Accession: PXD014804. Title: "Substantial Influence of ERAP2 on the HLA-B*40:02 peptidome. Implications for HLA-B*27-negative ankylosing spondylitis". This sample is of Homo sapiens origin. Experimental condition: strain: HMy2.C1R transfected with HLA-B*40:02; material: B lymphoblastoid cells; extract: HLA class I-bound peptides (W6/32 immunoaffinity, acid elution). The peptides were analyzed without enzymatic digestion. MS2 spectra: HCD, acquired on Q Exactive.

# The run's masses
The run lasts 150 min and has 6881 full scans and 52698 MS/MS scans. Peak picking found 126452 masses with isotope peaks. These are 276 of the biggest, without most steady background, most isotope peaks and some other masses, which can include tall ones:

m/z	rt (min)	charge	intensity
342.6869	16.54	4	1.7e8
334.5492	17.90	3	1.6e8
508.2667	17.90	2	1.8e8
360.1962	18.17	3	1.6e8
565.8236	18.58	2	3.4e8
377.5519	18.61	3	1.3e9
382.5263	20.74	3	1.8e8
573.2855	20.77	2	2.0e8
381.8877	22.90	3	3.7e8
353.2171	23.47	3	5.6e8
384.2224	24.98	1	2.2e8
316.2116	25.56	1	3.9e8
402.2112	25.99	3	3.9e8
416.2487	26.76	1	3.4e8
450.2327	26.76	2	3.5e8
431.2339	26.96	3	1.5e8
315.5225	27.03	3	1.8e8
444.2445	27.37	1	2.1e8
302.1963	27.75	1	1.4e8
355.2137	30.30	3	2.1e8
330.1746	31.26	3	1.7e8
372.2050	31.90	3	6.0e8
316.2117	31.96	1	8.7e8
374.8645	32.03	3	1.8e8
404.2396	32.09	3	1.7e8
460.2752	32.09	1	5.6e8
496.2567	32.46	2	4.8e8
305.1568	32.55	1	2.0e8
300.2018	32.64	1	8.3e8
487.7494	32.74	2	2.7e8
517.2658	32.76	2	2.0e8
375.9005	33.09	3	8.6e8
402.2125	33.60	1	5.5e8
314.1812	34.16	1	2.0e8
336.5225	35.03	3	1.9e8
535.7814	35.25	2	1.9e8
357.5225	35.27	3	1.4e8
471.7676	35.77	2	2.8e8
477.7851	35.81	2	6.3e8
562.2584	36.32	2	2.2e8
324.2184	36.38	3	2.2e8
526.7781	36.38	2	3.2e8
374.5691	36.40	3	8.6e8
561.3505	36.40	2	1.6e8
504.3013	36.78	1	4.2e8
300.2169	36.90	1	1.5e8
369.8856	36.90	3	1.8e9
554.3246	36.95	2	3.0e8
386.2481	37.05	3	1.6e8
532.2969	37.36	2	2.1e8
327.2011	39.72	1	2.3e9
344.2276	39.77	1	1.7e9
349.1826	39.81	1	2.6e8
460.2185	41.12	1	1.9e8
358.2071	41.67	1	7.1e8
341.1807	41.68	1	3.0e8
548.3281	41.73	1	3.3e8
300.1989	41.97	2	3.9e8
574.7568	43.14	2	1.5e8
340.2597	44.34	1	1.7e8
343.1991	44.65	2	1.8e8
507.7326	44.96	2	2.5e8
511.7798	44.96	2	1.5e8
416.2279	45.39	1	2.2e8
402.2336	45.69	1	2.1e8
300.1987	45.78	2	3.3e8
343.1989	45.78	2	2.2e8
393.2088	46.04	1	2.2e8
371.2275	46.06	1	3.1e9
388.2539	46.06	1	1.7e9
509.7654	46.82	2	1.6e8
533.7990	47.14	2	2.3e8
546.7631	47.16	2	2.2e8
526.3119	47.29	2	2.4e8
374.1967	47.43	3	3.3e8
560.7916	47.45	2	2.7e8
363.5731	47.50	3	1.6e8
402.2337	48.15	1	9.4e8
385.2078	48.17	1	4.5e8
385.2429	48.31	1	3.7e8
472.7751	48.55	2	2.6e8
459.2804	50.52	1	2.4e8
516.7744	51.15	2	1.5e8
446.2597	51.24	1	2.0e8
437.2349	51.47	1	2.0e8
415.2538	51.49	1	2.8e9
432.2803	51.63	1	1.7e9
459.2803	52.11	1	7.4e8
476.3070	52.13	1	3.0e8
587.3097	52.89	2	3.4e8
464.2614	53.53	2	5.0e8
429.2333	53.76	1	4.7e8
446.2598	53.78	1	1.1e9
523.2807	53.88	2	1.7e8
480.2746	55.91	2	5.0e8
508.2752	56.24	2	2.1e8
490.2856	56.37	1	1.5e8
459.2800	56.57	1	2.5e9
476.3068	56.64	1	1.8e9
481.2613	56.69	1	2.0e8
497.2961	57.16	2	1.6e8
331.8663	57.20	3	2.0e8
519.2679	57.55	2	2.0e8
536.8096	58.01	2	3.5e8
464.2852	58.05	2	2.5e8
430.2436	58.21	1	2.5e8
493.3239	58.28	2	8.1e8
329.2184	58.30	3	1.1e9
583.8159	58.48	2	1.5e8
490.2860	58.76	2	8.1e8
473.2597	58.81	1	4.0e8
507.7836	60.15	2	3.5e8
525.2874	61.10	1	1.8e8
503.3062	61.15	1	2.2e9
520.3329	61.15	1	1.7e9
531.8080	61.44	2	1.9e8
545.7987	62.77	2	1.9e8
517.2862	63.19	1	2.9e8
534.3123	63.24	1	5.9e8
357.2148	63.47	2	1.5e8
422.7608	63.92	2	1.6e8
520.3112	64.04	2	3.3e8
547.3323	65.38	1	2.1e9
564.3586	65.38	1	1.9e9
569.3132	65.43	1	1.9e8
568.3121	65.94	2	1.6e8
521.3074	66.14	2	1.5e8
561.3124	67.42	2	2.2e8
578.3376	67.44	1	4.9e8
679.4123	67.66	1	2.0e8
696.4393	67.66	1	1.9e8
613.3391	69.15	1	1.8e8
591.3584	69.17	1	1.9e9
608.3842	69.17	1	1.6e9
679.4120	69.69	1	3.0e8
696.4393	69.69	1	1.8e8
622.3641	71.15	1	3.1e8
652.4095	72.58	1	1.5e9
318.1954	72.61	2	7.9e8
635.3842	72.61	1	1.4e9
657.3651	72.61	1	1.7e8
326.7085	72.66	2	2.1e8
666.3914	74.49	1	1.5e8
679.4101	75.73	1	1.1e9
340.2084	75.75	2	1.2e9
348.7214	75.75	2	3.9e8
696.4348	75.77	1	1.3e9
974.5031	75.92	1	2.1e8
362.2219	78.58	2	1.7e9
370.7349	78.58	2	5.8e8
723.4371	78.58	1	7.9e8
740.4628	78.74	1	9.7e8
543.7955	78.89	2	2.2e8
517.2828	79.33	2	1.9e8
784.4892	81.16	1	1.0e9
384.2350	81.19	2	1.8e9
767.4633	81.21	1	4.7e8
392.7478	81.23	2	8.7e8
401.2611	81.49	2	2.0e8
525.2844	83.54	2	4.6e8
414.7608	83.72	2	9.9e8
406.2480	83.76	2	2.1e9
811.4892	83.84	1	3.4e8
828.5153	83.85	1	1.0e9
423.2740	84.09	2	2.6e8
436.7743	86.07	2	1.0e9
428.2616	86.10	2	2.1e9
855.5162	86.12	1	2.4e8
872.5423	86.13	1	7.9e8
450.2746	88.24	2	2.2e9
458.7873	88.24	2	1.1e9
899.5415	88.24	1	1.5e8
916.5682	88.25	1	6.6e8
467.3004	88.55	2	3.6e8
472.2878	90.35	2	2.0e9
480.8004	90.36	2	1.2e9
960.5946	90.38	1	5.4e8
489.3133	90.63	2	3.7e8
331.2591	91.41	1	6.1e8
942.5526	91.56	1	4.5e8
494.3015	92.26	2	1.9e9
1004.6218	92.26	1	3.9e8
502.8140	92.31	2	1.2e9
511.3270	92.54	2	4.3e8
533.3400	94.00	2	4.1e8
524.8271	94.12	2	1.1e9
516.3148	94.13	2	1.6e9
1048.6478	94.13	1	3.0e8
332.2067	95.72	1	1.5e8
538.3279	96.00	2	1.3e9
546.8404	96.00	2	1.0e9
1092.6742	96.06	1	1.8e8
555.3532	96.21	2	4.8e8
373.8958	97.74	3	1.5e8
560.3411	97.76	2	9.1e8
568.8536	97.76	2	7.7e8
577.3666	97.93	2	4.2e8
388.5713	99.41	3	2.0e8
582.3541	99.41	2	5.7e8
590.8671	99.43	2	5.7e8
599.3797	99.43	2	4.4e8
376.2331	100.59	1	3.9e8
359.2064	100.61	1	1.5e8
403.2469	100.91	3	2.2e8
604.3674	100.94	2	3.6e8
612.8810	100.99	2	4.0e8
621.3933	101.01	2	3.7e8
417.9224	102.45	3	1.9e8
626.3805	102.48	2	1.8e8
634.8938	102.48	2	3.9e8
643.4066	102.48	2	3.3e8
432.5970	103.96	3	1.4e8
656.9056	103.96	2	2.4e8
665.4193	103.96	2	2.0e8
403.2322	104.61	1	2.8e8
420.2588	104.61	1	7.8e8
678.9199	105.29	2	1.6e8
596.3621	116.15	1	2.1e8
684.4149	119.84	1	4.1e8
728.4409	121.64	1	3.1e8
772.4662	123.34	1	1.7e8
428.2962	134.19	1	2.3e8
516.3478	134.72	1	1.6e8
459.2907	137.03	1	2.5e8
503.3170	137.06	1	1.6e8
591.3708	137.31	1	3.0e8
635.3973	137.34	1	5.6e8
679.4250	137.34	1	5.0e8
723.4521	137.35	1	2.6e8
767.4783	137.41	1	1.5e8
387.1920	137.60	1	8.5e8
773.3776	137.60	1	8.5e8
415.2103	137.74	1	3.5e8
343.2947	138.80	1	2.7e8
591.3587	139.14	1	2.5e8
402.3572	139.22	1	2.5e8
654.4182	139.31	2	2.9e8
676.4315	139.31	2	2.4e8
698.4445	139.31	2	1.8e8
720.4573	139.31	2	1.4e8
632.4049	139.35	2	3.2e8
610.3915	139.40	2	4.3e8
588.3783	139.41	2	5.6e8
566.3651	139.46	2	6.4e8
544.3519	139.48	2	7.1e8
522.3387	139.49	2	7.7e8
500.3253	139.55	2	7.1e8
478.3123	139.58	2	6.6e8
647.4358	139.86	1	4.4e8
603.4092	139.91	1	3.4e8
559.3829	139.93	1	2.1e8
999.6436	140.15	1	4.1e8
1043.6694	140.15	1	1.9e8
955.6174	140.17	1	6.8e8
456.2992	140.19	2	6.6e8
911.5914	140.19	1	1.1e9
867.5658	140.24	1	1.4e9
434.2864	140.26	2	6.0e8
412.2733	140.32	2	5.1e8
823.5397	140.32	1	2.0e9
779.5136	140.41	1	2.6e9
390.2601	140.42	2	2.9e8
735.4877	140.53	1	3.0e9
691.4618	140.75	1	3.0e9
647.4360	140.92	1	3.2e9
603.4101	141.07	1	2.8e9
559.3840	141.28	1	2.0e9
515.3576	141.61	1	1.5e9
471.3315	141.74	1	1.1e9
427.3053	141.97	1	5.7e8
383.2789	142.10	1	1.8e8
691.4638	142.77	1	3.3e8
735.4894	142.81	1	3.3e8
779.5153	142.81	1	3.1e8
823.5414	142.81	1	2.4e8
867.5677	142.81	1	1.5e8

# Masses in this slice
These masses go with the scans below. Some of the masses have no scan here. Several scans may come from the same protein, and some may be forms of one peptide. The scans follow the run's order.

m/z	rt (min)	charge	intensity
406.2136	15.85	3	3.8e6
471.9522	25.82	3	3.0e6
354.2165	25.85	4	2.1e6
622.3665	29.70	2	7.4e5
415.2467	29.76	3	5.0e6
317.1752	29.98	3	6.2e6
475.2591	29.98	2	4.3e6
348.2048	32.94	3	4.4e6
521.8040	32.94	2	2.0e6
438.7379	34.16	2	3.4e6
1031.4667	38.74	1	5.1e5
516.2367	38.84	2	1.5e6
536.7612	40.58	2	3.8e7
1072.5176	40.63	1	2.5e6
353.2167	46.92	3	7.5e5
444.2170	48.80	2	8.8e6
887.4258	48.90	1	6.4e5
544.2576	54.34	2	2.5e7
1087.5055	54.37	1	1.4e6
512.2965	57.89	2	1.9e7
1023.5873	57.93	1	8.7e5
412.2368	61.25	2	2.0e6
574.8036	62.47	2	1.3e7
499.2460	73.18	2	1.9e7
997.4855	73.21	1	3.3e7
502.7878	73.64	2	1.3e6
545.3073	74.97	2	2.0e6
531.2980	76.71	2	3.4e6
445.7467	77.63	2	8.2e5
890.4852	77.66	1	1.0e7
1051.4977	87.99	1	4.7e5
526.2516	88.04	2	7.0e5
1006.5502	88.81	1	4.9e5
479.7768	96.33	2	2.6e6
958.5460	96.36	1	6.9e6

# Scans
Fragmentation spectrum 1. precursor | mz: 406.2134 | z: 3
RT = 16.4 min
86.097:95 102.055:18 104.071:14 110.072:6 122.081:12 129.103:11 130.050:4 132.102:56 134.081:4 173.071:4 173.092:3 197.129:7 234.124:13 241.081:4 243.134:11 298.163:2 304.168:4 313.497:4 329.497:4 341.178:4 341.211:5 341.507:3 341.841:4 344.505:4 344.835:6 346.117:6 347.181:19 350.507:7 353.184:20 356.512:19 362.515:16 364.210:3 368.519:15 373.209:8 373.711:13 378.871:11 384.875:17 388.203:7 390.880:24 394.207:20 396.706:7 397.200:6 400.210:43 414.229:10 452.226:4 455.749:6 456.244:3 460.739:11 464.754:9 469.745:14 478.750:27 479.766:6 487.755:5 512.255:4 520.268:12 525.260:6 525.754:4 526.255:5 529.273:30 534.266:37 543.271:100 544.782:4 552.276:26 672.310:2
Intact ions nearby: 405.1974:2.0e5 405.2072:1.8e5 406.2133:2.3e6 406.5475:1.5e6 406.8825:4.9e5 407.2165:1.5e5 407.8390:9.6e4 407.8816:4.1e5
Proposed peptide: EERRKQEEL
Est. probability: 85%
Other contenders: other, probability 15%
Source protein: GRB10-interacting GYF protein 2 (GIGYF2, Q6Y7W6)
Peak assignments: [(132.10, "y1 +L"), (414.23, "b6(2+)"), (478.75, "b7(2+) +E"), (543.27, "b8(2+) +E"), (243.13, "y2-H2O"), (241.08, "b2-H2O"), (469.75, "b7-H2O(2+)"), (534.27, "b8-H2O(2+)"), (102.06, "a1"), (400.21, "parent-H2O(3+)"), (86.10, "imm(L/I)")]

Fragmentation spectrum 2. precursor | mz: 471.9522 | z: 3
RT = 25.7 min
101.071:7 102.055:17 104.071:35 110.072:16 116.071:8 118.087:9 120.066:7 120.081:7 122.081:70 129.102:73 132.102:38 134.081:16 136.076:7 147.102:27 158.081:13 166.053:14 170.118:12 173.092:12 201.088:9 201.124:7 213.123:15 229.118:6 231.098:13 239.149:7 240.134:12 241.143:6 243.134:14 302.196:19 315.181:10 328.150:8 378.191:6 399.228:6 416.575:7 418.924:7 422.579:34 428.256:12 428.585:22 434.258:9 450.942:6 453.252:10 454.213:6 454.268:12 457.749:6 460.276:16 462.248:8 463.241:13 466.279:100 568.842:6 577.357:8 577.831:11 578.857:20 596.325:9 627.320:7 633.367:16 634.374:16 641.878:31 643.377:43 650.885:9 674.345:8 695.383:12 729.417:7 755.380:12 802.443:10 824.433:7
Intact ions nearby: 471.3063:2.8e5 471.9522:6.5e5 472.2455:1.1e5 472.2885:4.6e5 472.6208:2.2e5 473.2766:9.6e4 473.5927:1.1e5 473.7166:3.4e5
Proposed peptide: KEKLIKRQEEL
Est. probability: 99%
Other contenders: none in contention
Source protein: Structural maintenance of chromosomes protein 3 (SMC3, Q9UQE7)
Peak assignments: [(132.10, "y1 +L"), (674.35, "y5"), (802.44, "y6 +K"), (578.86, "y9(2+) +KLI"), (643.38, "y10(2+) +E"), (577.36, "b9(2+)"), (641.88, "b10(2+) +E"), (243.13, "y2-H2O"), (634.37, "y10-H2O(2+)"), (240.13, "b2-H2O"), (568.84, "b9-NH3(2+)"), (633.37, "b10-NH3(2+)"), (466.28, "parent-NH3(3+)"), (101.07, "imm(Q)"), (102.06, "imm(E)")]

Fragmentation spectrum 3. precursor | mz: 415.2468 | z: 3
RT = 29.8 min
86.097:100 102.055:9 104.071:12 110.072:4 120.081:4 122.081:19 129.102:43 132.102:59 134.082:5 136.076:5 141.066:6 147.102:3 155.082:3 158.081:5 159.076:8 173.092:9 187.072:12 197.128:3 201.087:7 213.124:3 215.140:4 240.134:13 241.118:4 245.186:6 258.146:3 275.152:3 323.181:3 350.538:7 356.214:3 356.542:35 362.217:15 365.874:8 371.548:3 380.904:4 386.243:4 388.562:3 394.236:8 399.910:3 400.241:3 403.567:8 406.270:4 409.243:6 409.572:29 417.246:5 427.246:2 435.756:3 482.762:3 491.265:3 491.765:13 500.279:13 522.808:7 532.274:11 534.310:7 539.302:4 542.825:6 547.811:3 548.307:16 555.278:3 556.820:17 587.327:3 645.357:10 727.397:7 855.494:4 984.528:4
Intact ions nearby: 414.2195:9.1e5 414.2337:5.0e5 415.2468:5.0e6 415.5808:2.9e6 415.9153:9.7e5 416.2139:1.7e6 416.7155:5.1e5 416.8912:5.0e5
Proposed peptide: KEKPTSKAELL
Est. probability: 99%
Other contenders: none in contention
Source protein: EF-hand calcium-binding domain-containing protein 7 (EFCAB7, A8K855)
Peak assignments: [(132.10, "y1 +L"), (245.19, "y2 +L"), (258.15, "b2 +KE"), (386.24, "b3 +K"), (400.24, "b7(2+)"), (435.76, "b8(2+) +A"), (500.28, "b9(2+) +E"), (556.82, "b10(2+) +L"), (356.21, "y3-H2O"), (240.13, "b2-H2O"), (241.12, "b2-NH3"), (427.25, "b8-NH3(2+)"), (491.77, "b9-NH3(2+)"), (547.81, "b10-H2O(2+)"), (548.31, "b10-NH3(2+)"), (409.24, "parent-H2O(3+)"), (409.57, "parent-NH3(3+)"), (173.09, "AE-CO internal"), (201.09, "AE internal"), (86.10, "imm(L/I)"), (102.06, "imm(E)")]

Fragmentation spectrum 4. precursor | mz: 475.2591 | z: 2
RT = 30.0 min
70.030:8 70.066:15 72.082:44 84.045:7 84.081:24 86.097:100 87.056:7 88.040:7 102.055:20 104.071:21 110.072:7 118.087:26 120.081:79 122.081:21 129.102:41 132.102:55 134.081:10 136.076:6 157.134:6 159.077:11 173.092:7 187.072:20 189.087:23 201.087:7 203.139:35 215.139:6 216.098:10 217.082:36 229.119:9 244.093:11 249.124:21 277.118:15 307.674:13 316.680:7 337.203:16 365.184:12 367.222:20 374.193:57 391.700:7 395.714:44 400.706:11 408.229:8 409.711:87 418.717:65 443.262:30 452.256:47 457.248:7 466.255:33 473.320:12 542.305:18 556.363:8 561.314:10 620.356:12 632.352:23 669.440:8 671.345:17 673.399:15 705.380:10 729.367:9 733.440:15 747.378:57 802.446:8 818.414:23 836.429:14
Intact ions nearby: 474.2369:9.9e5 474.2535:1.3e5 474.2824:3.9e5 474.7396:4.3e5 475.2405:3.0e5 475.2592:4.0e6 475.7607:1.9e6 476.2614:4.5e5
Proposed peptide: FERKADAL
Est. probability: 99%
Other contenders: none in contention
Source protein: THO complex subunit 4 (ALYREF, Q86V81)
Peak assignments: [(132.10, "y1 +L"), (203.14, "y2 +A"), (673.40, "y6"), (337.20, "y6(2+)"), (802.45, "y7 +E"), (277.12, "b2 +FE"), (561.31, "b4 +RK"), (632.35, "b5 +A"), (316.68, "b5(2+)"), (747.38, "b6 +D"), (374.19, "b6(2+)"), (818.41, "b7 +A"), (409.71, "b7(2+)"), (307.67, "b5-H2O(2+)"), (729.37, "b6-H2O"), (365.18, "b6-H2O(2+)"), (400.71, "b7-H2O(2+)"), (249.12, "a2"), (466.26, "parent-H2O(2+)"), (159.08, "AD-CO internal"), (187.07, "AD internal"), (84.05, "imm(E-H2O)"), (84.08, "imm(K-NH3)"), (86.10, "imm(L/I)"), (88.04, "imm(D)"), (102.06, "imm(E)"), (120.08, "imm(F)")]

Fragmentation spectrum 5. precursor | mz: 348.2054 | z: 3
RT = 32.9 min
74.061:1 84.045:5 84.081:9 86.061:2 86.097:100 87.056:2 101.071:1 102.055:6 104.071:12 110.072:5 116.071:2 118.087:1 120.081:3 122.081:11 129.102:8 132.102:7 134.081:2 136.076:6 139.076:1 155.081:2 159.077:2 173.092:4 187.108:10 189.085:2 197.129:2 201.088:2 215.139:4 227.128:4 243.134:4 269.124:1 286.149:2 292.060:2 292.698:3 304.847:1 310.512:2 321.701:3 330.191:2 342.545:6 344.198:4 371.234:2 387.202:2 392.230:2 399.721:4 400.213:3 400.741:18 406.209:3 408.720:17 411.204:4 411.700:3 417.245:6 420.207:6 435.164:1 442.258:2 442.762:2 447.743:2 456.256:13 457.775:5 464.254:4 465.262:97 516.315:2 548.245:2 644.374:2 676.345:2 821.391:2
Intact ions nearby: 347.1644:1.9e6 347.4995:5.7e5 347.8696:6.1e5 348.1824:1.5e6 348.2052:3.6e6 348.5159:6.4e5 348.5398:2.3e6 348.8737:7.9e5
Proposed peptide: IERQVREL
Est. probability: 99%
Other contenders: none in contention
Source protein: Structural maintenance of chromosomes protein 3 (SMC3, Q9UQE7)
Peak assignments: [(132.10, "y1 +L"), (417.25, "y3 +RE"), (516.32, "y4 +V"), (644.37, "y5 +Q"), (400.74, "y6(2+) +R"), (465.26, "y7(2+) +E"), (310.51, "y7(3+)"), (243.13, "b2 +IE"), (456.26, "b7(2+)"), (392.23, "y6-NH3(2+)"), (447.74, "b7-NH3(2+)"), (215.14, "a2"), (286.15, "ER internal"), (84.05, "imm(E-H2O)"), (86.10, "imm(L/I)"), (101.07, "imm(Q)"), (102.06, "imm(E)")]

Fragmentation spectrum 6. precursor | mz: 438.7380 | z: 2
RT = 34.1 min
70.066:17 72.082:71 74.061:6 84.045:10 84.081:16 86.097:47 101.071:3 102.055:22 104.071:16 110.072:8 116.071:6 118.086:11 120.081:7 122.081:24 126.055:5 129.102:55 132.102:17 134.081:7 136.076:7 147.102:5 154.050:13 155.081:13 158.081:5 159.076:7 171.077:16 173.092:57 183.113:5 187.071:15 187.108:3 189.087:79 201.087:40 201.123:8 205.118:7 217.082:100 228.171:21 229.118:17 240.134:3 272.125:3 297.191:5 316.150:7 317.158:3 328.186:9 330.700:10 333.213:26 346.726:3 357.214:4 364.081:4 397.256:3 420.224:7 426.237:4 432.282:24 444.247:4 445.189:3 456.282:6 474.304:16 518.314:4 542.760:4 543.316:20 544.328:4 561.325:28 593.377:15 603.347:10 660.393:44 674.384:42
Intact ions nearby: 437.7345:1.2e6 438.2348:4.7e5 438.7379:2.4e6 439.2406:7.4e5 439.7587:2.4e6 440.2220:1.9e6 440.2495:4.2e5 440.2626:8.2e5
Proposed peptide: SEVEVKSV
Est. probability: 99%
Other contenders: none in contention
Source protein: Carboxypeptidase A4 (CPA4, Q9UI42)
Peak assignments: [(118.09, "y1 +V"), (205.12, "y2 +S"), (333.21, "y3 +K"), (432.28, "y4 +V"), (561.33, "y5 +E"), (660.39, "y6 +V"), (330.70, "y6(2+)"), (217.08, "b2 +SE"), (316.15, "b3 +V"), (445.19, "b4 +E"), (187.11, "y2-H2O"), (543.32, "y5-H2O"), (189.09, "a2"), (201.12, "EV-CO internal"), (228.17, "VK internal"), (229.12, "EV internal"), (328.19, "VEV internal"), (357.21, "EVK internal"), (444.25, "EVKS internal"), (456.28, "VEVK internal"), (72.08, "imm(V)"), (84.05, "imm(E-H2O)"), (84.08, "imm(K-NH3)"), (102.06, "imm(E)")]

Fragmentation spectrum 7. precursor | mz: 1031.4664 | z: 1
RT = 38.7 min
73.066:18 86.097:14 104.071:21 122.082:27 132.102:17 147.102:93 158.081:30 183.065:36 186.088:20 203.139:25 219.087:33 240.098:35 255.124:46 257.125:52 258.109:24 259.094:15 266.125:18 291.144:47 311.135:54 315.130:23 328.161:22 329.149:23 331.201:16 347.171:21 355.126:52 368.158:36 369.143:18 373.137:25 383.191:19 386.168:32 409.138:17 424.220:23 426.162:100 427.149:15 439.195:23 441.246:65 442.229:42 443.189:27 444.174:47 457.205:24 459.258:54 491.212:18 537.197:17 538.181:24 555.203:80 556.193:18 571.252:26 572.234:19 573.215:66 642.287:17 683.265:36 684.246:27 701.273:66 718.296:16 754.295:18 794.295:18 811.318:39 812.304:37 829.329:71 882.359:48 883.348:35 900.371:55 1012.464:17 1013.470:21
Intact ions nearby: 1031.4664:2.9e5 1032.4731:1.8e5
Proposed peptide: EENAEQQAL
Est. probability: 99%
Other contenders: none in contention
Source protein: Structural maintenance of chromosomes protein 3 (SMC3, Q9UQE7)
Peak assignments: [(132.10, "y1 +L"), (203.14, "y2 +A"), (331.20, "y3 +Q"), (459.26, "y4 +Q"), (259.09, "b2 +EE"), (373.14, "b3 +N"), (444.17, "b4 +A"), (573.22, "b5 +E"), (701.27, "b6 +Q"), (829.33, "b7 +Q"), (900.37, "b8 +A"), (441.25, "y4-H2O"), (442.23, "y4-NH3"), (426.16, "b4-H2O"), (427.15, "b4-NH3"), (555.20, "b5-H2O"), (556.19, "b5-NH3"), (683.27, "b6-H2O"), (684.25, "b6-NH3"), (811.32, "b7-H2O"), (812.30, "b7-NH3"), (882.36, "b8-H2O"), (883.35, "b8-NH3"), (186.09, "NA internal"), (240.10, "EQ-H2O internal"), (257.13, "QQ internal"), (258.11, "EQ internal"), (315.13, "ENA internal"), (328.16, "QQA internal"), (368.16, "EQQ-H2O internal"), (386.17, "EQQ internal"), (443.19, "NAEQ internal"), (457.21, "AEQQ internal"), (86.10, "imm(L/I)")]

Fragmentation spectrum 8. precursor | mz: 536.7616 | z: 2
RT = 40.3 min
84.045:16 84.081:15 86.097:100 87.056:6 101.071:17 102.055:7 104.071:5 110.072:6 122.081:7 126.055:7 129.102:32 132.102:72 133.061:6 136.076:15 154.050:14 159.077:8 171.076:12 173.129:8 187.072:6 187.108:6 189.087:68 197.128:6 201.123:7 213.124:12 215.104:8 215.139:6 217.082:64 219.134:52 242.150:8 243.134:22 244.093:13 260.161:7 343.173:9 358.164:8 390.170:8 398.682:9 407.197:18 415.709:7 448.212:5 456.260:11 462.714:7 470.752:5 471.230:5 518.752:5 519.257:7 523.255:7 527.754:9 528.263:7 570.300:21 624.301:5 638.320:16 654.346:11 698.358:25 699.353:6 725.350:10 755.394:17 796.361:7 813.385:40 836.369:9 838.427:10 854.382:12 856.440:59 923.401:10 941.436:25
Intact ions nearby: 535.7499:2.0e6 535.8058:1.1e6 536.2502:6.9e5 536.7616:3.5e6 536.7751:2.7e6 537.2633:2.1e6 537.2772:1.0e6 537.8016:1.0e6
Proposed peptide: SETTKGSYSL
Est. probability: 99%
Other contenders: none in contention
Source protein: Tyrosine-protein kinase HCK (HCK, P08631)
Peak assignments: [(132.10, "y1 +L"), (219.13, "y2 +S"), (654.35, "y6"), (755.39, "y7 +T"), (856.44, "y8 +T"), (217.08, "b2 +SE"), (854.38, "b8"), (201.12, "y2-H2O"), (838.43, "y8-H2O"), (189.09, "a2"), (527.75, "parent-H2O(2+)"), (84.05, "imm(E-H2O)"), (84.08, "imm(K-NH3)"), (86.10, "imm(L/I)"), (102.06, "imm(E)"), (136.08, "imm(Y)")]

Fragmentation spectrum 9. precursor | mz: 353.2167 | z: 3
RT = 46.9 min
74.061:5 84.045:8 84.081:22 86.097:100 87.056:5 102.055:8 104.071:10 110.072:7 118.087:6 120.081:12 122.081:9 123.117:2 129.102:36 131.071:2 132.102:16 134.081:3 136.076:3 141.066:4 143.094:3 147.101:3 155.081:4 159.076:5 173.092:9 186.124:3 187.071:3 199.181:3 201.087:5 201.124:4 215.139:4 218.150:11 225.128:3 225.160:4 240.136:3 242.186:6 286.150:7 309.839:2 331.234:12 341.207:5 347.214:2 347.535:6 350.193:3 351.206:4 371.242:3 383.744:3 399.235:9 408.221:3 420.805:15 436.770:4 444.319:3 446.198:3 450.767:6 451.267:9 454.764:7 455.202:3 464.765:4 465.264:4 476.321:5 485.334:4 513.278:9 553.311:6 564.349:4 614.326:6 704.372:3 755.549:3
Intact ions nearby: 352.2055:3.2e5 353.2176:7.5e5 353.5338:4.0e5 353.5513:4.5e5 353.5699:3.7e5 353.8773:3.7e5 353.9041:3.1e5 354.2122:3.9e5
Proposed peptide: REINTILKA
Est. probability: 99%
Other contenders: none in contention
Source protein: Cyclin-dependent kinase 11A (CDK11A, Q9UQ88) (or a close relative)
Peak assignments: [(218.15, "y2 +KA"), (331.23, "y3 +L"), (444.32, "y4 +I"), (451.27, "y8(2+)"), (286.15, "b2 +RE"), (399.24, "b3 +I"), (513.28, "b4 +N"), (614.33, "b5 +T"), (201.12, "y2-NH3"), (371.24, "a3"), (347.21, "parent-H2O(3+)"), (74.06, "imm(T)"), (84.05, "imm(E-H2O)"), (84.08, "imm(K-NH3)"), (86.10, "imm(L/I)"), (87.06, "imm(N)"), (102.06, "imm(E)")]

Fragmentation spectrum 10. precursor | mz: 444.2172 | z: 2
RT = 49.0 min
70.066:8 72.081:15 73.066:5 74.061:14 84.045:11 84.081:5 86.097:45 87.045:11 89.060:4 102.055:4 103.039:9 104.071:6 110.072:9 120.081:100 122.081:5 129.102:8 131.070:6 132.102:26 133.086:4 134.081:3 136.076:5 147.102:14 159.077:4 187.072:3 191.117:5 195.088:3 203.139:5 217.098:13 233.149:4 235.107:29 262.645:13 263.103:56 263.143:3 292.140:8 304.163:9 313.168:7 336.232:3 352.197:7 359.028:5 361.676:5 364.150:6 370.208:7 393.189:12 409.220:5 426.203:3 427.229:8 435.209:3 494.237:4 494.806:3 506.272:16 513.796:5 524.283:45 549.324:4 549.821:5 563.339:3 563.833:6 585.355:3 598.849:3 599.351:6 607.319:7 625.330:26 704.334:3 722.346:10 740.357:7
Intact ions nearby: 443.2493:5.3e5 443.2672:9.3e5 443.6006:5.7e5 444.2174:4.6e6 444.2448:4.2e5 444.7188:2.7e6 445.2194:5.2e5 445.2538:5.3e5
Proposed peptide: FDTPGHTL
Est. probability: 99%
Other contenders: none in contention
Source protein: Beta-hexosaminidase subunit alpha (HEXA, P06865) (or a close relative)
Peak assignments: [(132.10, "y1 +L"), (233.15, "y2 +T"), (370.21, "y3 +H"), (427.23, "y4 +G"), (524.28, "y5 +P"), (262.65, "y5(2+)"), (625.33, "y6 +T"), (313.17, "y6(2+)"), (740.36, "y7 +D"), (263.10, "b2 +FD"), (364.15, "b3 +T"), (352.20, "y3-H2O"), (409.22, "y4-H2O"), (506.27, "y5-H2O"), (607.32, "y6-H2O"), (304.16, "y6-H2O(2+)"), (722.35, "y7-H2O"), (361.68, "y7-H2O(2+)"), (235.11, "a2"), (435.21, "parent-H2O(2+)"), (195.09, "GH internal"), (292.14, "PGH internal"), (393.19, "TPGH internal"), (70.07, "imm(P)"), (74.06, "imm(T)"), (86.10, "imm(L/I)"), (110.07, "imm(H)"), (120.08, "imm(F)")]

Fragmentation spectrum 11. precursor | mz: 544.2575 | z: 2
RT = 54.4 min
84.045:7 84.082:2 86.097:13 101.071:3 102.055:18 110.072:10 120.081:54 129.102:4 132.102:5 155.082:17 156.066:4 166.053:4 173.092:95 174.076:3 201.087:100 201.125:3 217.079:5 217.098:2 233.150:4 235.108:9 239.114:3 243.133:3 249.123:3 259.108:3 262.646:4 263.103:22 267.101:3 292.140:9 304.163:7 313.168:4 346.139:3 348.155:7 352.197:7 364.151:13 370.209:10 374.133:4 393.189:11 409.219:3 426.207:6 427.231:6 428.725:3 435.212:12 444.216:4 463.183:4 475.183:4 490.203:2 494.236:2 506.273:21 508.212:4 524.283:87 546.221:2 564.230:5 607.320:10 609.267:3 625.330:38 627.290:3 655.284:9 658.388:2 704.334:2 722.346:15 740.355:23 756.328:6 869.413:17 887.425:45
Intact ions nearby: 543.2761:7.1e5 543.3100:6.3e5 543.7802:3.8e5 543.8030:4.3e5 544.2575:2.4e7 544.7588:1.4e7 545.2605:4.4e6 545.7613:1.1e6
Compared with scan 10, the neutral mass is about 200.08 Da heavier. Shared peaks include scan 10's y2, y3, y4, y5, y5(2+), y6, y6(2+) and y7. Moved by the same mass: that scan's b2 to 463.18 (b4 here), b3 to 564.23 (b5 here).
Proposed peptide: AEFDTPGHTL
Est. probability: 99%
Other contenders: none in contention
Source protein: Beta-hexosaminidase subunit alpha (HEXA, P06865)
Peak assignments: [(132.10, "y1 +L"), (233.15, "y2 +T"), (370.21, "y3 +H"), (427.23, "y4 +G"), (524.28, "y5 +P"), (262.65, "y5(2+)"), (625.33, "y6 +T"), (313.17, "y6(2+)"), (740.36, "y7 +D"), (887.43, "y8 +F"), (444.22, "y8(2+)"), (201.09, "b2 +AE"), (348.16, "b3 +F"), (463.18, "b4 +D"), (564.23, "b5 +T"), (352.20, "y3-H2O"), (409.22, "y4-H2O"), (506.27, "y5-H2O"), (607.32, "y6-H2O"), (304.16, "y6-H2O(2+)"), (722.35, "y7-H2O"), (869.41, "y8-H2O"), (435.21, "y8-H2O(2+)"), (546.22, "b5-H2O"), (173.09, "a2"), (155.08, "PG internal"), (235.11, "FD-CO internal"), (239.11, "HT internal"), (263.10, "FD internal"), (292.14, "PGH internal"), (346.14, "FDT-H2O internal"), (364.15, "FDT internal"), (393.19, "TPGH internal"), (84.05, "imm(E-H2O)"), (86.10, "imm(L/I)"), (102.06, "imm(E)"), (110.07, "imm(H)"), (120.08, "imm(F)")]

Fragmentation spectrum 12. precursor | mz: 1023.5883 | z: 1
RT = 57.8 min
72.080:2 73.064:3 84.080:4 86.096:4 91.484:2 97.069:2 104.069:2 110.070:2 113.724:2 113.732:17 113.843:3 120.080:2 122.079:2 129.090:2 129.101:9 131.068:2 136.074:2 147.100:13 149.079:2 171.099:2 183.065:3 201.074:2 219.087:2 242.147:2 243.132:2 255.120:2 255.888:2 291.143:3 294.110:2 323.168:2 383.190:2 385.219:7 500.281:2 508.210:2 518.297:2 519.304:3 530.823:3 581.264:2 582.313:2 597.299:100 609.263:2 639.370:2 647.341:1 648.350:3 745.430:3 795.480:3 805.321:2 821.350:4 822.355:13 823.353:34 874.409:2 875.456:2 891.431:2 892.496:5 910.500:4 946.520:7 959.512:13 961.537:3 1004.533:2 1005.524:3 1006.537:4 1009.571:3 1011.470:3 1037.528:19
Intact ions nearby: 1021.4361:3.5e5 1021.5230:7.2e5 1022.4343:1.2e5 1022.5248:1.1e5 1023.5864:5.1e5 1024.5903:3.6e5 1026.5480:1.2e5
Proposed peptide: VERPDPVVL
Est. probability: 95%
Other contenders: none in contention
Source protein: DNA polymerase epsilon catalytic subunit A (POLE, Q07864)
Peak assignments: [(639.37, "y6"), (795.48, "y7 +R"), (385.22, "b3 +VER"), (597.30, "b5 +PD"), (892.50, "b8 +PVV"), (875.46, "b8-NH3"), (72.08, "imm(V)"), (86.10, "imm(L/I)")]

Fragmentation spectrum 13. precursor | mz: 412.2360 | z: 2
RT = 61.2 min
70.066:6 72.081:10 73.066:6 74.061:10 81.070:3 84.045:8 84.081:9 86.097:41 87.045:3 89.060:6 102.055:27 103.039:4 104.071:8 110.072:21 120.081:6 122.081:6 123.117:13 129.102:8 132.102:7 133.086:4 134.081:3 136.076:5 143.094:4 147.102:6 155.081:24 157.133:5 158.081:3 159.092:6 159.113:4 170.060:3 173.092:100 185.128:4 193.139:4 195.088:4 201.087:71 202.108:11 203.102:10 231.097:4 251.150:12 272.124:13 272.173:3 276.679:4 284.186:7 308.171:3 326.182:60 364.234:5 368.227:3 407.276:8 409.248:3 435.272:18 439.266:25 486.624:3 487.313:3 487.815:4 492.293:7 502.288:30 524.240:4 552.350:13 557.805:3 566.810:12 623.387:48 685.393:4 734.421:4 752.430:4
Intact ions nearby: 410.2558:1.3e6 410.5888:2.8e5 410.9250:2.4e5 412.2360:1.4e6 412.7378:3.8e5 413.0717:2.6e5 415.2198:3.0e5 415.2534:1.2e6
Proposed peptide: AEAIIHGL
Est. probability: 99%
Other contenders: none in contention
Source protein: Telomeric repeat-binding factor 1 (TERF1, P54274)
Peak assignments: [(132.10, "y1 +L"), (326.18, "y3 +HG"), (439.27, "y4 +I"), (552.35, "y5 +I"), (276.68, "y5(2+)"), (623.39, "y6 +A"), (752.43, "y7 +E"), (201.09, "b2 +AE"), (272.12, "b3 +A"), (308.17, "y3-H2O"), (734.42, "y7-H2O"), (173.09, "a2"), (157.13, "AI-CO internal"), (185.13, "AI internal"), (195.09, "HG internal"), (251.15, "IH internal"), (364.23, "IIH internal"), (435.27, "AIIH internal"), (84.05, "imm(E-H2O)"), (86.10, "imm(L/I)"), (102.06, "imm(E)"), (110.07, "imm(H)")]

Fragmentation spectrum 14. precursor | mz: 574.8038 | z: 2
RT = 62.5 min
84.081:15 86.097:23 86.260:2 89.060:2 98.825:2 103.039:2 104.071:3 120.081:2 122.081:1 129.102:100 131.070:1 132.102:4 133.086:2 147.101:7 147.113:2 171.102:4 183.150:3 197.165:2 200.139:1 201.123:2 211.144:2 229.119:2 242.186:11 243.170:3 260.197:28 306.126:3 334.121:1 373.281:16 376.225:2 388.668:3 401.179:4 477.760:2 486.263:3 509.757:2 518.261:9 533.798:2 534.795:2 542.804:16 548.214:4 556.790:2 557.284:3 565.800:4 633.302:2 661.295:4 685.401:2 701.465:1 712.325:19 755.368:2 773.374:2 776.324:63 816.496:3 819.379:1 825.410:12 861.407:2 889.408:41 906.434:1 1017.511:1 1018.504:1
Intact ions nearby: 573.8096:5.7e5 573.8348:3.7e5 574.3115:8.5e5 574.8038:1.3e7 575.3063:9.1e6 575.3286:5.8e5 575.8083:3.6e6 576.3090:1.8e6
Proposed peptide: REDM(+15.99)IDIKL
Est. probability: 95%
Other contenders: none in contention
Source protein: Ras-related protein Rab-6A (RAB6A, P20340)
Peak assignments: [(132.10, "y1 +L"), (260.20, "y2 +K"), (373.28, "y3 +I"), (401.18, "b3 +RED"), (548.21, "b4 +M(+15.99)"), (661.30, "b5 +I"), (776.32, "b6 +D"), (388.67, "b6(2+)"), (889.41, "b7 +I"), (1017.51, "b8 +K"), (242.19, "y2-H2O"), (243.17, "y2-NH3"), (712.33, "b6-CH4SO"), (825.41, "b7-CH4SO"), (633.30, "a5"), (861.41, "a7"), (542.80, "parent-CH4SO(2+)"), (565.80, "parent-H2O(2+)"), (201.12, "ID-CO internal"), (229.12, "ID internal"), (84.08, "imm(K-NH3)"), (86.10, "imm(L/I)")]

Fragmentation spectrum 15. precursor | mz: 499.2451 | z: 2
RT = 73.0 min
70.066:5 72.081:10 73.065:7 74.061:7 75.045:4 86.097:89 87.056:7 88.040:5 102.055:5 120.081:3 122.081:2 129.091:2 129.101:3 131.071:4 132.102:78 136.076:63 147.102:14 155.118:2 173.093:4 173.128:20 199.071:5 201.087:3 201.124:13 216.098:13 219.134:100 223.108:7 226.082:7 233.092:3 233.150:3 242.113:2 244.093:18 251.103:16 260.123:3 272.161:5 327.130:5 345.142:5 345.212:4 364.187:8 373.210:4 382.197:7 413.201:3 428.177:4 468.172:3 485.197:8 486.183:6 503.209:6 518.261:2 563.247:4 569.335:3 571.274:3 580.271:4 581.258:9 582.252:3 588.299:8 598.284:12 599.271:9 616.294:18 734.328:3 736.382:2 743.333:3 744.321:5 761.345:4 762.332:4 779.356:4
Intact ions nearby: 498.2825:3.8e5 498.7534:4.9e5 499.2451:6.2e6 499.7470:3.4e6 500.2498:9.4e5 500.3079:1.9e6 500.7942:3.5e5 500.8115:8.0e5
Proposed peptide: NETTGLYSL
Est. probability: 99%
Other contenders: none in contention
Source protein: Dual adapter for phosphotyrosine and 3-phosphotyrosine and 3-phosphoinositide (DAPP1, Q9UN19)
Peak assignments: [(132.10, "y1 +L"), (219.13, "y2 +S"), (382.20, "y3 +Y"), (244.09, "b2 +NE"), (345.14, "b3 +T"), (503.21, "b5 +TG"), (616.29, "b6 +L"), (779.36, "b7 +Y"), (201.12, "y2-H2O"), (364.19, "y3-H2O"), (736.38, "y7-H2O"), (226.08, "b2-H2O"), (327.13, "b3-H2O"), (428.18, "b4-H2O"), (485.20, "b5-H2O"), (486.18, "b5-NH3"), (598.28, "b6-H2O"), (599.27, "b6-NH3"), (761.35, "b7-H2O"), (762.33, "b7-NH3"), (87.06, "a1"), (216.10, "a2"), (588.30, "a6"), (223.11, "YS-CO internal"), (233.09, "YS-H2O internal"), (242.11, "TTG-H2O internal"), (251.10, "YS internal"), (260.12, "TTG internal"), (272.16, "TGL internal"), (373.21, "TTGL internal"), (74.06, "imm(T)"), (86.10, "imm(L/I)"), (102.06, "imm(E)"), (136.08, "imm(Y)")]

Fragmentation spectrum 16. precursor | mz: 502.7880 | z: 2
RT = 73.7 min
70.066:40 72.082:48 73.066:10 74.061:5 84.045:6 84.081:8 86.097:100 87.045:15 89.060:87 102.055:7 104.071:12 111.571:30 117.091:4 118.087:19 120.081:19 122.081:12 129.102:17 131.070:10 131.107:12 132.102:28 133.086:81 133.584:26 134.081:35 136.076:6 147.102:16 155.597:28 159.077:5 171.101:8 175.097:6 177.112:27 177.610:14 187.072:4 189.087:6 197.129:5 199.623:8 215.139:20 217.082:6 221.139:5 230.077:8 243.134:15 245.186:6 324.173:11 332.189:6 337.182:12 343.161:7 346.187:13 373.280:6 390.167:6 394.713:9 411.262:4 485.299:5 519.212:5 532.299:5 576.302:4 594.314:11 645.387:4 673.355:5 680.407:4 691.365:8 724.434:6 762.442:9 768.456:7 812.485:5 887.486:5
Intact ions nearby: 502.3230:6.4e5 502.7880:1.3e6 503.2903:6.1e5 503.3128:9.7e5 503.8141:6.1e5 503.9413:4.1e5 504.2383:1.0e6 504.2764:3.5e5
Proposed peptide: LEM(+15.99)EIKLL
Est. probability: 99%
Other contenders: none in contention
Source protein: Guanine nucleotide-binding protein-like 3-like protein (GNL3L, Q9NVN8)
Peak assignments: [(132.10, "y1 +L"), (245.19, "y2 +L"), (373.28, "y3 +K"), (762.44, "y6 +M(+15.99)EI"), (243.13, "b2 +LE"), (390.17, "b3 +M(+15.99)"), (519.21, "b4 +E"), (215.14, "a2"), (84.05, "imm(E-H2O)"), (84.08, "imm(K-NH3)"), (86.10, "imm(L/I)"), (102.06, "imm(E)")]

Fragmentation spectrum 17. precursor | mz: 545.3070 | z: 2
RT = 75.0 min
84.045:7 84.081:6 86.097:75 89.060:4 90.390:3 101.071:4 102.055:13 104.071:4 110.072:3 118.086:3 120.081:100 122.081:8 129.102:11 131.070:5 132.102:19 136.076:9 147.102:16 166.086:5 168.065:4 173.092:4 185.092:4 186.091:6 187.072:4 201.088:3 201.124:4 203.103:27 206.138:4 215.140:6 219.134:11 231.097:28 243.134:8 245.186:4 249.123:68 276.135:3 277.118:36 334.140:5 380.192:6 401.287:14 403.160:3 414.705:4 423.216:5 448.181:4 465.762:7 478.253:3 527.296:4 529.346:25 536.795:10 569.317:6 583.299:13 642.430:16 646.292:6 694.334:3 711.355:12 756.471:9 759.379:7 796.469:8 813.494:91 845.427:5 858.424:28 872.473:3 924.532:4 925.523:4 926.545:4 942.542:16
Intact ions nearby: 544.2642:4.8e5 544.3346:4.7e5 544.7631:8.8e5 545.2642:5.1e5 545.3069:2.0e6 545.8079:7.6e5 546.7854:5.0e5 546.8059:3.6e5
Proposed peptide: FEGNLQRIL
Est. probability: 99%
Other contenders: none in contention
Source protein: Glutamine-dependent NAD(+) synthetase (NADSYN1, Q6IA69)
Peak assignments: [(132.10, "y1 +L"), (245.19, "y2 +I"), (401.29, "y3 +R"), (529.35, "y4 +Q"), (642.43, "y5 +L"), (756.47, "y6 +N"), (813.49, "y7 +G"), (942.54, "y8 +E"), (277.12, "b2 +FE"), (334.14, "b3 +G"), (448.18, "b4 +N"), (845.43, "b7 +LQR"), (423.22, "b7(2+)"), (796.47, "y7-NH3"), (924.53, "y8-H2O"), (414.71, "b7-NH3(2+)"), (249.12, "a2"), (536.80, "parent-NH3(2+)"), (187.07, "EG internal"), (84.05, "imm(E-H2O)"), (86.10, "imm(L/I)"), (101.07, "imm(Q)"), (102.06, "imm(E)"), (120.08, "imm(F)")]

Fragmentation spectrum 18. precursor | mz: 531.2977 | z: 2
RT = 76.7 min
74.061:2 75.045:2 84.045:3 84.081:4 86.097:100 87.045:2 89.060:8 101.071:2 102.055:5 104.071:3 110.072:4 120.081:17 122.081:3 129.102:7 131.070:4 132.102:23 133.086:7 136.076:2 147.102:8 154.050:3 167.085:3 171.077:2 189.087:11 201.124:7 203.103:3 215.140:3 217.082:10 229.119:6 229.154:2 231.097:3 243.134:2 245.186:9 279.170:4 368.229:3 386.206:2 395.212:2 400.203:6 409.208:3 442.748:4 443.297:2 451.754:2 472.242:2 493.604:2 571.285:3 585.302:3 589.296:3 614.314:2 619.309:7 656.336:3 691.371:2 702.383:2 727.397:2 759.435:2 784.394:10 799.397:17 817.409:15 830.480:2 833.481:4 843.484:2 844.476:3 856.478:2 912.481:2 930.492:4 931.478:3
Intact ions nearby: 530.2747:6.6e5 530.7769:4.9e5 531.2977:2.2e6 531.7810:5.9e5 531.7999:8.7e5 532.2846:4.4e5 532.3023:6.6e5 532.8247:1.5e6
Proposed peptide: VEKDFPTIL
Est. probability: 99%
Other contenders: none in contention
Source protein: Zinc finger protein 549 (ZNF549, Q6P9A3)
Peak assignments: [(132.10, "y1 +L"), (245.19, "y2 +I"), (833.48, "y7"), (229.12, "b2 +VE"), (472.24, "b4 +KD"), (619.31, "b5 +F"), (817.41, "b7 +PT"), (409.21, "b7(2+)"), (930.49, "b8 +I"), (799.40, "b7-H2O"), (400.20, "b7-H2O(2+)"), (912.48, "b8-H2O"), (201.12, "a2"), (215.14, "TI internal"), (74.06, "imm(T)"), (84.05, "imm(E-H2O)"), (84.08, "imm(K-NH3)"), (86.10, "imm(L/I)"), (102.06, "imm(E)"), (120.08, "imm(F)")]

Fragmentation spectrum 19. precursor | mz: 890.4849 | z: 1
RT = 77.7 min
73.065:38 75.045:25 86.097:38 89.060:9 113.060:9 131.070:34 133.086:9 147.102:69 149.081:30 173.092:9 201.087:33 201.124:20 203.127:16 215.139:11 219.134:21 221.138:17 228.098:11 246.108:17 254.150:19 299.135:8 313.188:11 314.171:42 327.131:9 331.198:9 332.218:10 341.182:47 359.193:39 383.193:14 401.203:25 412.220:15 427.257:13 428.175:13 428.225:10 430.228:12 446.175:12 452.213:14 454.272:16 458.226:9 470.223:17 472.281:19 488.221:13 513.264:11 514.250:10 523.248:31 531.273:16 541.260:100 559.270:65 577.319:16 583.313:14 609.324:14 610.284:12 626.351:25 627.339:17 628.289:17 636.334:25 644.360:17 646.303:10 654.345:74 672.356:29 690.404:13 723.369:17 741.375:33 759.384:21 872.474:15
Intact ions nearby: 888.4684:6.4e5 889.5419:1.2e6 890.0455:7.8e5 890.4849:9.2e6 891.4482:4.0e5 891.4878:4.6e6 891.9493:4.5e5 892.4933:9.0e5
Proposed peptide: AELSGTLSL
Est. probability: 99%
Other contenders: none in contention
Source protein: E3 ubiquitin-protein transferase RMND5A (RMND5A, Q9H871)
Peak assignments: [(219.13, "y2 +SL"), (332.22, "y3 +L"), (577.32, "y6 +SGT"), (690.40, "y7 +L"), (201.09, "b2 +AE"), (314.17, "b3 +L"), (401.20, "b4 +S"), (458.23, "b5 +G"), (559.27, "b6 +T"), (672.36, "b7 +L"), (759.38, "b8 +S"), (201.12, "y2-H2O"), (472.28, "y5-H2O"), (383.19, "b4-H2O"), (541.26, "b6-H2O"), (654.35, "b7-H2O"), (741.38, "b8-H2O"), (173.09, "a2"), (430.23, "a5"), (531.27, "a6"), (644.36, "a7"), (872.47, "parent-H2O"), (215.14, "TL internal"), (228.10, "SGT-H2O internal"), (246.11, "SGT internal"), (359.19, "LSGT internal"), (86.10, "imm(L/I)")]

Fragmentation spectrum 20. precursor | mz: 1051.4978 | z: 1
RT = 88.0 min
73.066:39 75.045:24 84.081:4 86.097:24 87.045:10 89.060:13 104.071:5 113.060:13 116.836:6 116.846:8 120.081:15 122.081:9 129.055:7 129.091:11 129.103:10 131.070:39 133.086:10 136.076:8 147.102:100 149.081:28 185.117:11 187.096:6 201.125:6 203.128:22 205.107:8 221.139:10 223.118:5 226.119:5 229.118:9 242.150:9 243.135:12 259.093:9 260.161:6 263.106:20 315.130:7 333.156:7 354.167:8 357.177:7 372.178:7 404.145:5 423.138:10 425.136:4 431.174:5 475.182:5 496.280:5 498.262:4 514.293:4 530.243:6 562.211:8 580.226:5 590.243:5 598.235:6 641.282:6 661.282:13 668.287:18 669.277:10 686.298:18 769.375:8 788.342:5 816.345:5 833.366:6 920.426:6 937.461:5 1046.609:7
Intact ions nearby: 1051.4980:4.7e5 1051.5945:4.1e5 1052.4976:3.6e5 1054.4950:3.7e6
Proposed peptide: EELENAFSL
Est. probability: 99%
Other contenders: none in contention
Source protein: Serine/threonine-protein kinase 25 (STK25, O00506)
Peak assignments: [(259.09, "b2 +EE"), (372.18, "b3 +L"), (686.30, "b6 +ENA"), (833.37, "b7 +F"), (201.13, "y2-H2O"), (598.24, "b5-NH3"), (668.29, "b6-H2O"), (669.28, "b6-NH3"), (816.35, "b7-NH3"), (86.10, "imm(L/I)"), (120.08, "imm(F)")]

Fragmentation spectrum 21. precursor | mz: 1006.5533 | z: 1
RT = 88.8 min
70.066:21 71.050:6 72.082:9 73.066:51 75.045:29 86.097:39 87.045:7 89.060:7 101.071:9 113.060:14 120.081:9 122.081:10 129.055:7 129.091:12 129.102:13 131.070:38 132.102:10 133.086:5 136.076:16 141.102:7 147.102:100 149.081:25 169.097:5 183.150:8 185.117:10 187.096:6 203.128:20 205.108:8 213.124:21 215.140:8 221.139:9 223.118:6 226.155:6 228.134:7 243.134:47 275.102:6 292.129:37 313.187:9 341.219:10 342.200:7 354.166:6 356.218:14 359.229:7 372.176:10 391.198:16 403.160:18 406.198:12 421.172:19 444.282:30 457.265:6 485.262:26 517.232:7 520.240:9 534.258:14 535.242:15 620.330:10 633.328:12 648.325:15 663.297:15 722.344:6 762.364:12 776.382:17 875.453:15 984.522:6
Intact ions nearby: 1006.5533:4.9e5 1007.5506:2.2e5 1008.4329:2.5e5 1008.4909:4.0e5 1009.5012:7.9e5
Proposed peptide: LEIEYQVL
Est. probability: 90%
Other contenders: none in contention
Source protein: Transmembrane emp24 domain-containing protein 5 (TMED5, Q9Y3A6)
Peak assignments: [(132.10, "y1 +L"), (359.23, "y3 +QV"), (243.13, "b2 +LE"), (356.22, "b3 +I"), (485.26, "b4 +E"), (648.33, "b5 +Y"), (776.38, "b6 +Q"), (875.45, "b7 +V"), (341.22, "y3-H2O"), (633.33, "y5-H2O"), (215.14, "a2"), (457.27, "a4"), (620.33, "a5"), (354.17, "EIE-H2O internal"), (372.18, "EIE internal"), (391.20, "YQV internal"), (403.16, "EYQ-H2O internal"), (406.20, "IEY internal"), (421.17, "EYQ internal"), (520.24, "EYQV internal"), (534.26, "IEYQ internal"), (535.24, "EIEY internal"), (72.08, "imm(V)"), (86.10, "imm(L/I)"), (101.07, "imm(Q)"), (136.08, "imm(Y)")]

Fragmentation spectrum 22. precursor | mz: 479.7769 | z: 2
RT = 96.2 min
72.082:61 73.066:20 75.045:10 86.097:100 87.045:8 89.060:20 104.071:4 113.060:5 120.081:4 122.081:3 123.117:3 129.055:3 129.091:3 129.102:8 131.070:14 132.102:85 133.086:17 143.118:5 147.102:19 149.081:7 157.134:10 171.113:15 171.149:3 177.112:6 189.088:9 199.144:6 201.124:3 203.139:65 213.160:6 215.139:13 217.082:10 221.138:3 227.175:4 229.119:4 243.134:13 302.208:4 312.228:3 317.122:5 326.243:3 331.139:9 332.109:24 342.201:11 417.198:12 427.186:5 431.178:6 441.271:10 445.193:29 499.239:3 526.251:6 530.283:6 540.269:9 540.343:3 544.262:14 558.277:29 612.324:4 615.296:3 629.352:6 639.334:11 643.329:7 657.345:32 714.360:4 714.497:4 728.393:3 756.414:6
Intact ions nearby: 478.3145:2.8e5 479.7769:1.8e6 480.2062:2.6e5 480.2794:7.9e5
Proposed peptide: SEDIIVVAL
Est. probability: 99%
Other contenders: none in contention
Source protein: Tyrosine-protein kinase HCK (HCK, P08631)
Peak assignments: [(132.10, "y1 +L"), (203.14, "y2 +A"), (302.21, "y3 +V"), (217.08, "b2 +SE"), (332.11, "b3 +D"), (445.19, "b4 +I"), (558.28, "b5 +I"), (657.35, "b6 +V"), (756.41, "b7 +V"), (427.19, "b4-H2O"), (540.27, "b5-H2O"), (639.33, "b6-H2O"), (189.09, "a2"), (417.20, "a4"), (530.28, "a5"), (629.35, "a6"), (143.12, "VA-CO internal"), (171.11, "VA internal"), (171.15, "VV-CO internal"), (199.14, "VV internal"), (201.12, "DI-CO internal"), (213.16, "IV internal"), (227.18, "II internal"), (229.12, "DI internal"), (312.23, "IVV internal"), (326.24, "IIV internal"), (342.20, "DII internal"), (441.27, "DIIV internal"), (72.08, "imm(V)"), (86.10, "imm(L/I)")]

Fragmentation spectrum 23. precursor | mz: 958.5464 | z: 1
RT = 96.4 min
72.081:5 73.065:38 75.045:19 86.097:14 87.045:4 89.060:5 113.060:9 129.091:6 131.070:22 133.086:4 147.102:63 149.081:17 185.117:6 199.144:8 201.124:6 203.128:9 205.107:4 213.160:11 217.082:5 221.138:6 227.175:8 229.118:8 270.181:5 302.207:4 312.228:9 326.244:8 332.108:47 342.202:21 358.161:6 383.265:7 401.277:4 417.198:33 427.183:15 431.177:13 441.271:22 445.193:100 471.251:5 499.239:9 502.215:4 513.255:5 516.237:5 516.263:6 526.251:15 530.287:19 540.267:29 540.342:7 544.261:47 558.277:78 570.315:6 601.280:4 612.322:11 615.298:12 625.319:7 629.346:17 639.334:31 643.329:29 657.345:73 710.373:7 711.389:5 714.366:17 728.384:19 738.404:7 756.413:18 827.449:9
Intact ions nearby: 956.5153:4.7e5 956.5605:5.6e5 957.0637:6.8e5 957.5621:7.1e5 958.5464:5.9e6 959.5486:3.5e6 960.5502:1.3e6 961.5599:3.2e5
The same neutral mass as scan 22, in a different charge state and at about the same time. Recurring here: scan 22's b2, b3, b4, b5, b6, b7 and y3.
Proposed peptide: SEDIIVVAL
Est. probability: 99%
Other contenders: none in contention
Source protein: Tyrosine-protein kinase HCK (HCK, P08631)
Peak assignments: [(302.21, "y3 +VAL"), (401.28, "y4 +V"), (217.08, "b2 +SE"), (332.11, "b3 +D"), (445.19, "b4 +I"), (558.28, "b5 +I"), (657.35, "b6 +V"), (756.41, "b7 +V"), (827.45, "b8 +A"), (383.27, "y4-H2O"), (427.18, "b4-H2O"), (540.27, "b5-H2O"), (639.33, "b6-H2O"), (738.40, "b7-H2O"), (417.20, "a4"), (629.35, "a6"), (199.14, "VV internal"), (201.12, "DI-CO internal"), (213.16, "IV internal"), (227.18, "II internal"), (229.12, "DI internal"), (270.18, "VVA internal"), (312.23, "IVV internal"), (326.24, "IIV internal"), (342.20, "DII internal"), (358.16, "EDI internal"), (441.27, "DIIV internal"), (72.08, "imm(V)"), (86.10, "imm(L/I)")]

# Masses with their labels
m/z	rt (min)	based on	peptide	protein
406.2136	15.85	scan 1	EERRKQEEL	GIGYF2
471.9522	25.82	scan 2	KEKLIKRQEEL	SMC3
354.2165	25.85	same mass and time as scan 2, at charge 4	KEKLIKRQEEL	SMC3
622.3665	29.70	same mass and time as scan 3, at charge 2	KEKPTSKAELL	EFCAB7
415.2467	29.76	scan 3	KEKPTSKAELL	EFCAB7
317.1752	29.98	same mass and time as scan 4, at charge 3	FERKADAL	ALYREF
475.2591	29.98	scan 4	FERKADAL	ALYREF
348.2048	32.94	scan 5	IERQVREL	SMC3
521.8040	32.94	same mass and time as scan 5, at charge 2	IERQVREL	SMC3
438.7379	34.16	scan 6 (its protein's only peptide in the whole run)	SEVEVKSV	CPA4 (rests on one peptide)
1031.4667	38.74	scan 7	EENAEQQAL	SMC3
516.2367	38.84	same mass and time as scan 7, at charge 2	EENAEQQAL	SMC3
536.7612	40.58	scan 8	SETTKGSYSL	HCK
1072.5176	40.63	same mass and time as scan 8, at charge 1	SETTKGSYSL	HCK
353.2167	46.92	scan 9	REINTILKA	CDK11A (or a close relative)
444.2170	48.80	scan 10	FDTPGHTL	HEXA (or a close relative)
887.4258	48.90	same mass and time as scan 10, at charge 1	FDTPGHTL	HEXA (or a close relative)
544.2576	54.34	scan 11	AEFDTPGHTL	HEXA
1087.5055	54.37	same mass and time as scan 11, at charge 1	AEFDTPGHTL	HEXA
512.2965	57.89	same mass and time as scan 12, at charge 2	VERPDPVVL	POLE
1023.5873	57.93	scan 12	VERPDPVVL	POLE
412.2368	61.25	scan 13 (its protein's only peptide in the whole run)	AEAIIHGL	TERF1 (rests on one peptide)
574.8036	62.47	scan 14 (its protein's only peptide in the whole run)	REDM(+15.99)IDIKL	RAB6A (rests on one peptide)
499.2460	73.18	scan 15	NETTGLYSL	DAPP1
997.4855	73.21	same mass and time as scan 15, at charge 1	NETTGLYSL	DAPP1
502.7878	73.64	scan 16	LEM(+15.99)EIKLL	GNL3L
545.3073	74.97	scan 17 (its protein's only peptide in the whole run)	FEGNLQRIL	NADSYN1 (rests on one peptide)
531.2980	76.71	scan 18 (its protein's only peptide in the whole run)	VEKDFPTIL	ZNF549 (rests on one peptide)
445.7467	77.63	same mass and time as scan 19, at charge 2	AELSGTLSL	RMND5A
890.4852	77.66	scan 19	AELSGTLSL	RMND5A
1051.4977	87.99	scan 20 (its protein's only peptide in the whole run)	EELENAFSL	STK25 (rests on one peptide)
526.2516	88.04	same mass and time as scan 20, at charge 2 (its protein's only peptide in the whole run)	EELENAFSL	STK25 (rests on one peptide)
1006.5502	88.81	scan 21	LEIEYQVL	TMED5
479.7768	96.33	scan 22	SEDIIVVAL	HCK
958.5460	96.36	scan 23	SEDIIVVAL	HCK

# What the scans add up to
- Scans 2, 5 and 7: 3 peptides of Structural maintenance of chromosomes protein 3 (SMC3, Q9UQE7). These scans cover residues 270-277, 475-483 and 997-1007 of its 1217 residues.
- Scans 8, 22 and 23: 2 peptides of Tyrosine-protein kinase HCK (HCK, P08631). These scans cover residues 78-86 and 173-182 of its 526 residues.
- Scans 10 and 11: 2 peptides of Beta-hexosaminidase subunit alpha (HEXA, P06865). These scans cover residues 255-264 of its 529 residues. 1 of the peptides could also come from a close relative.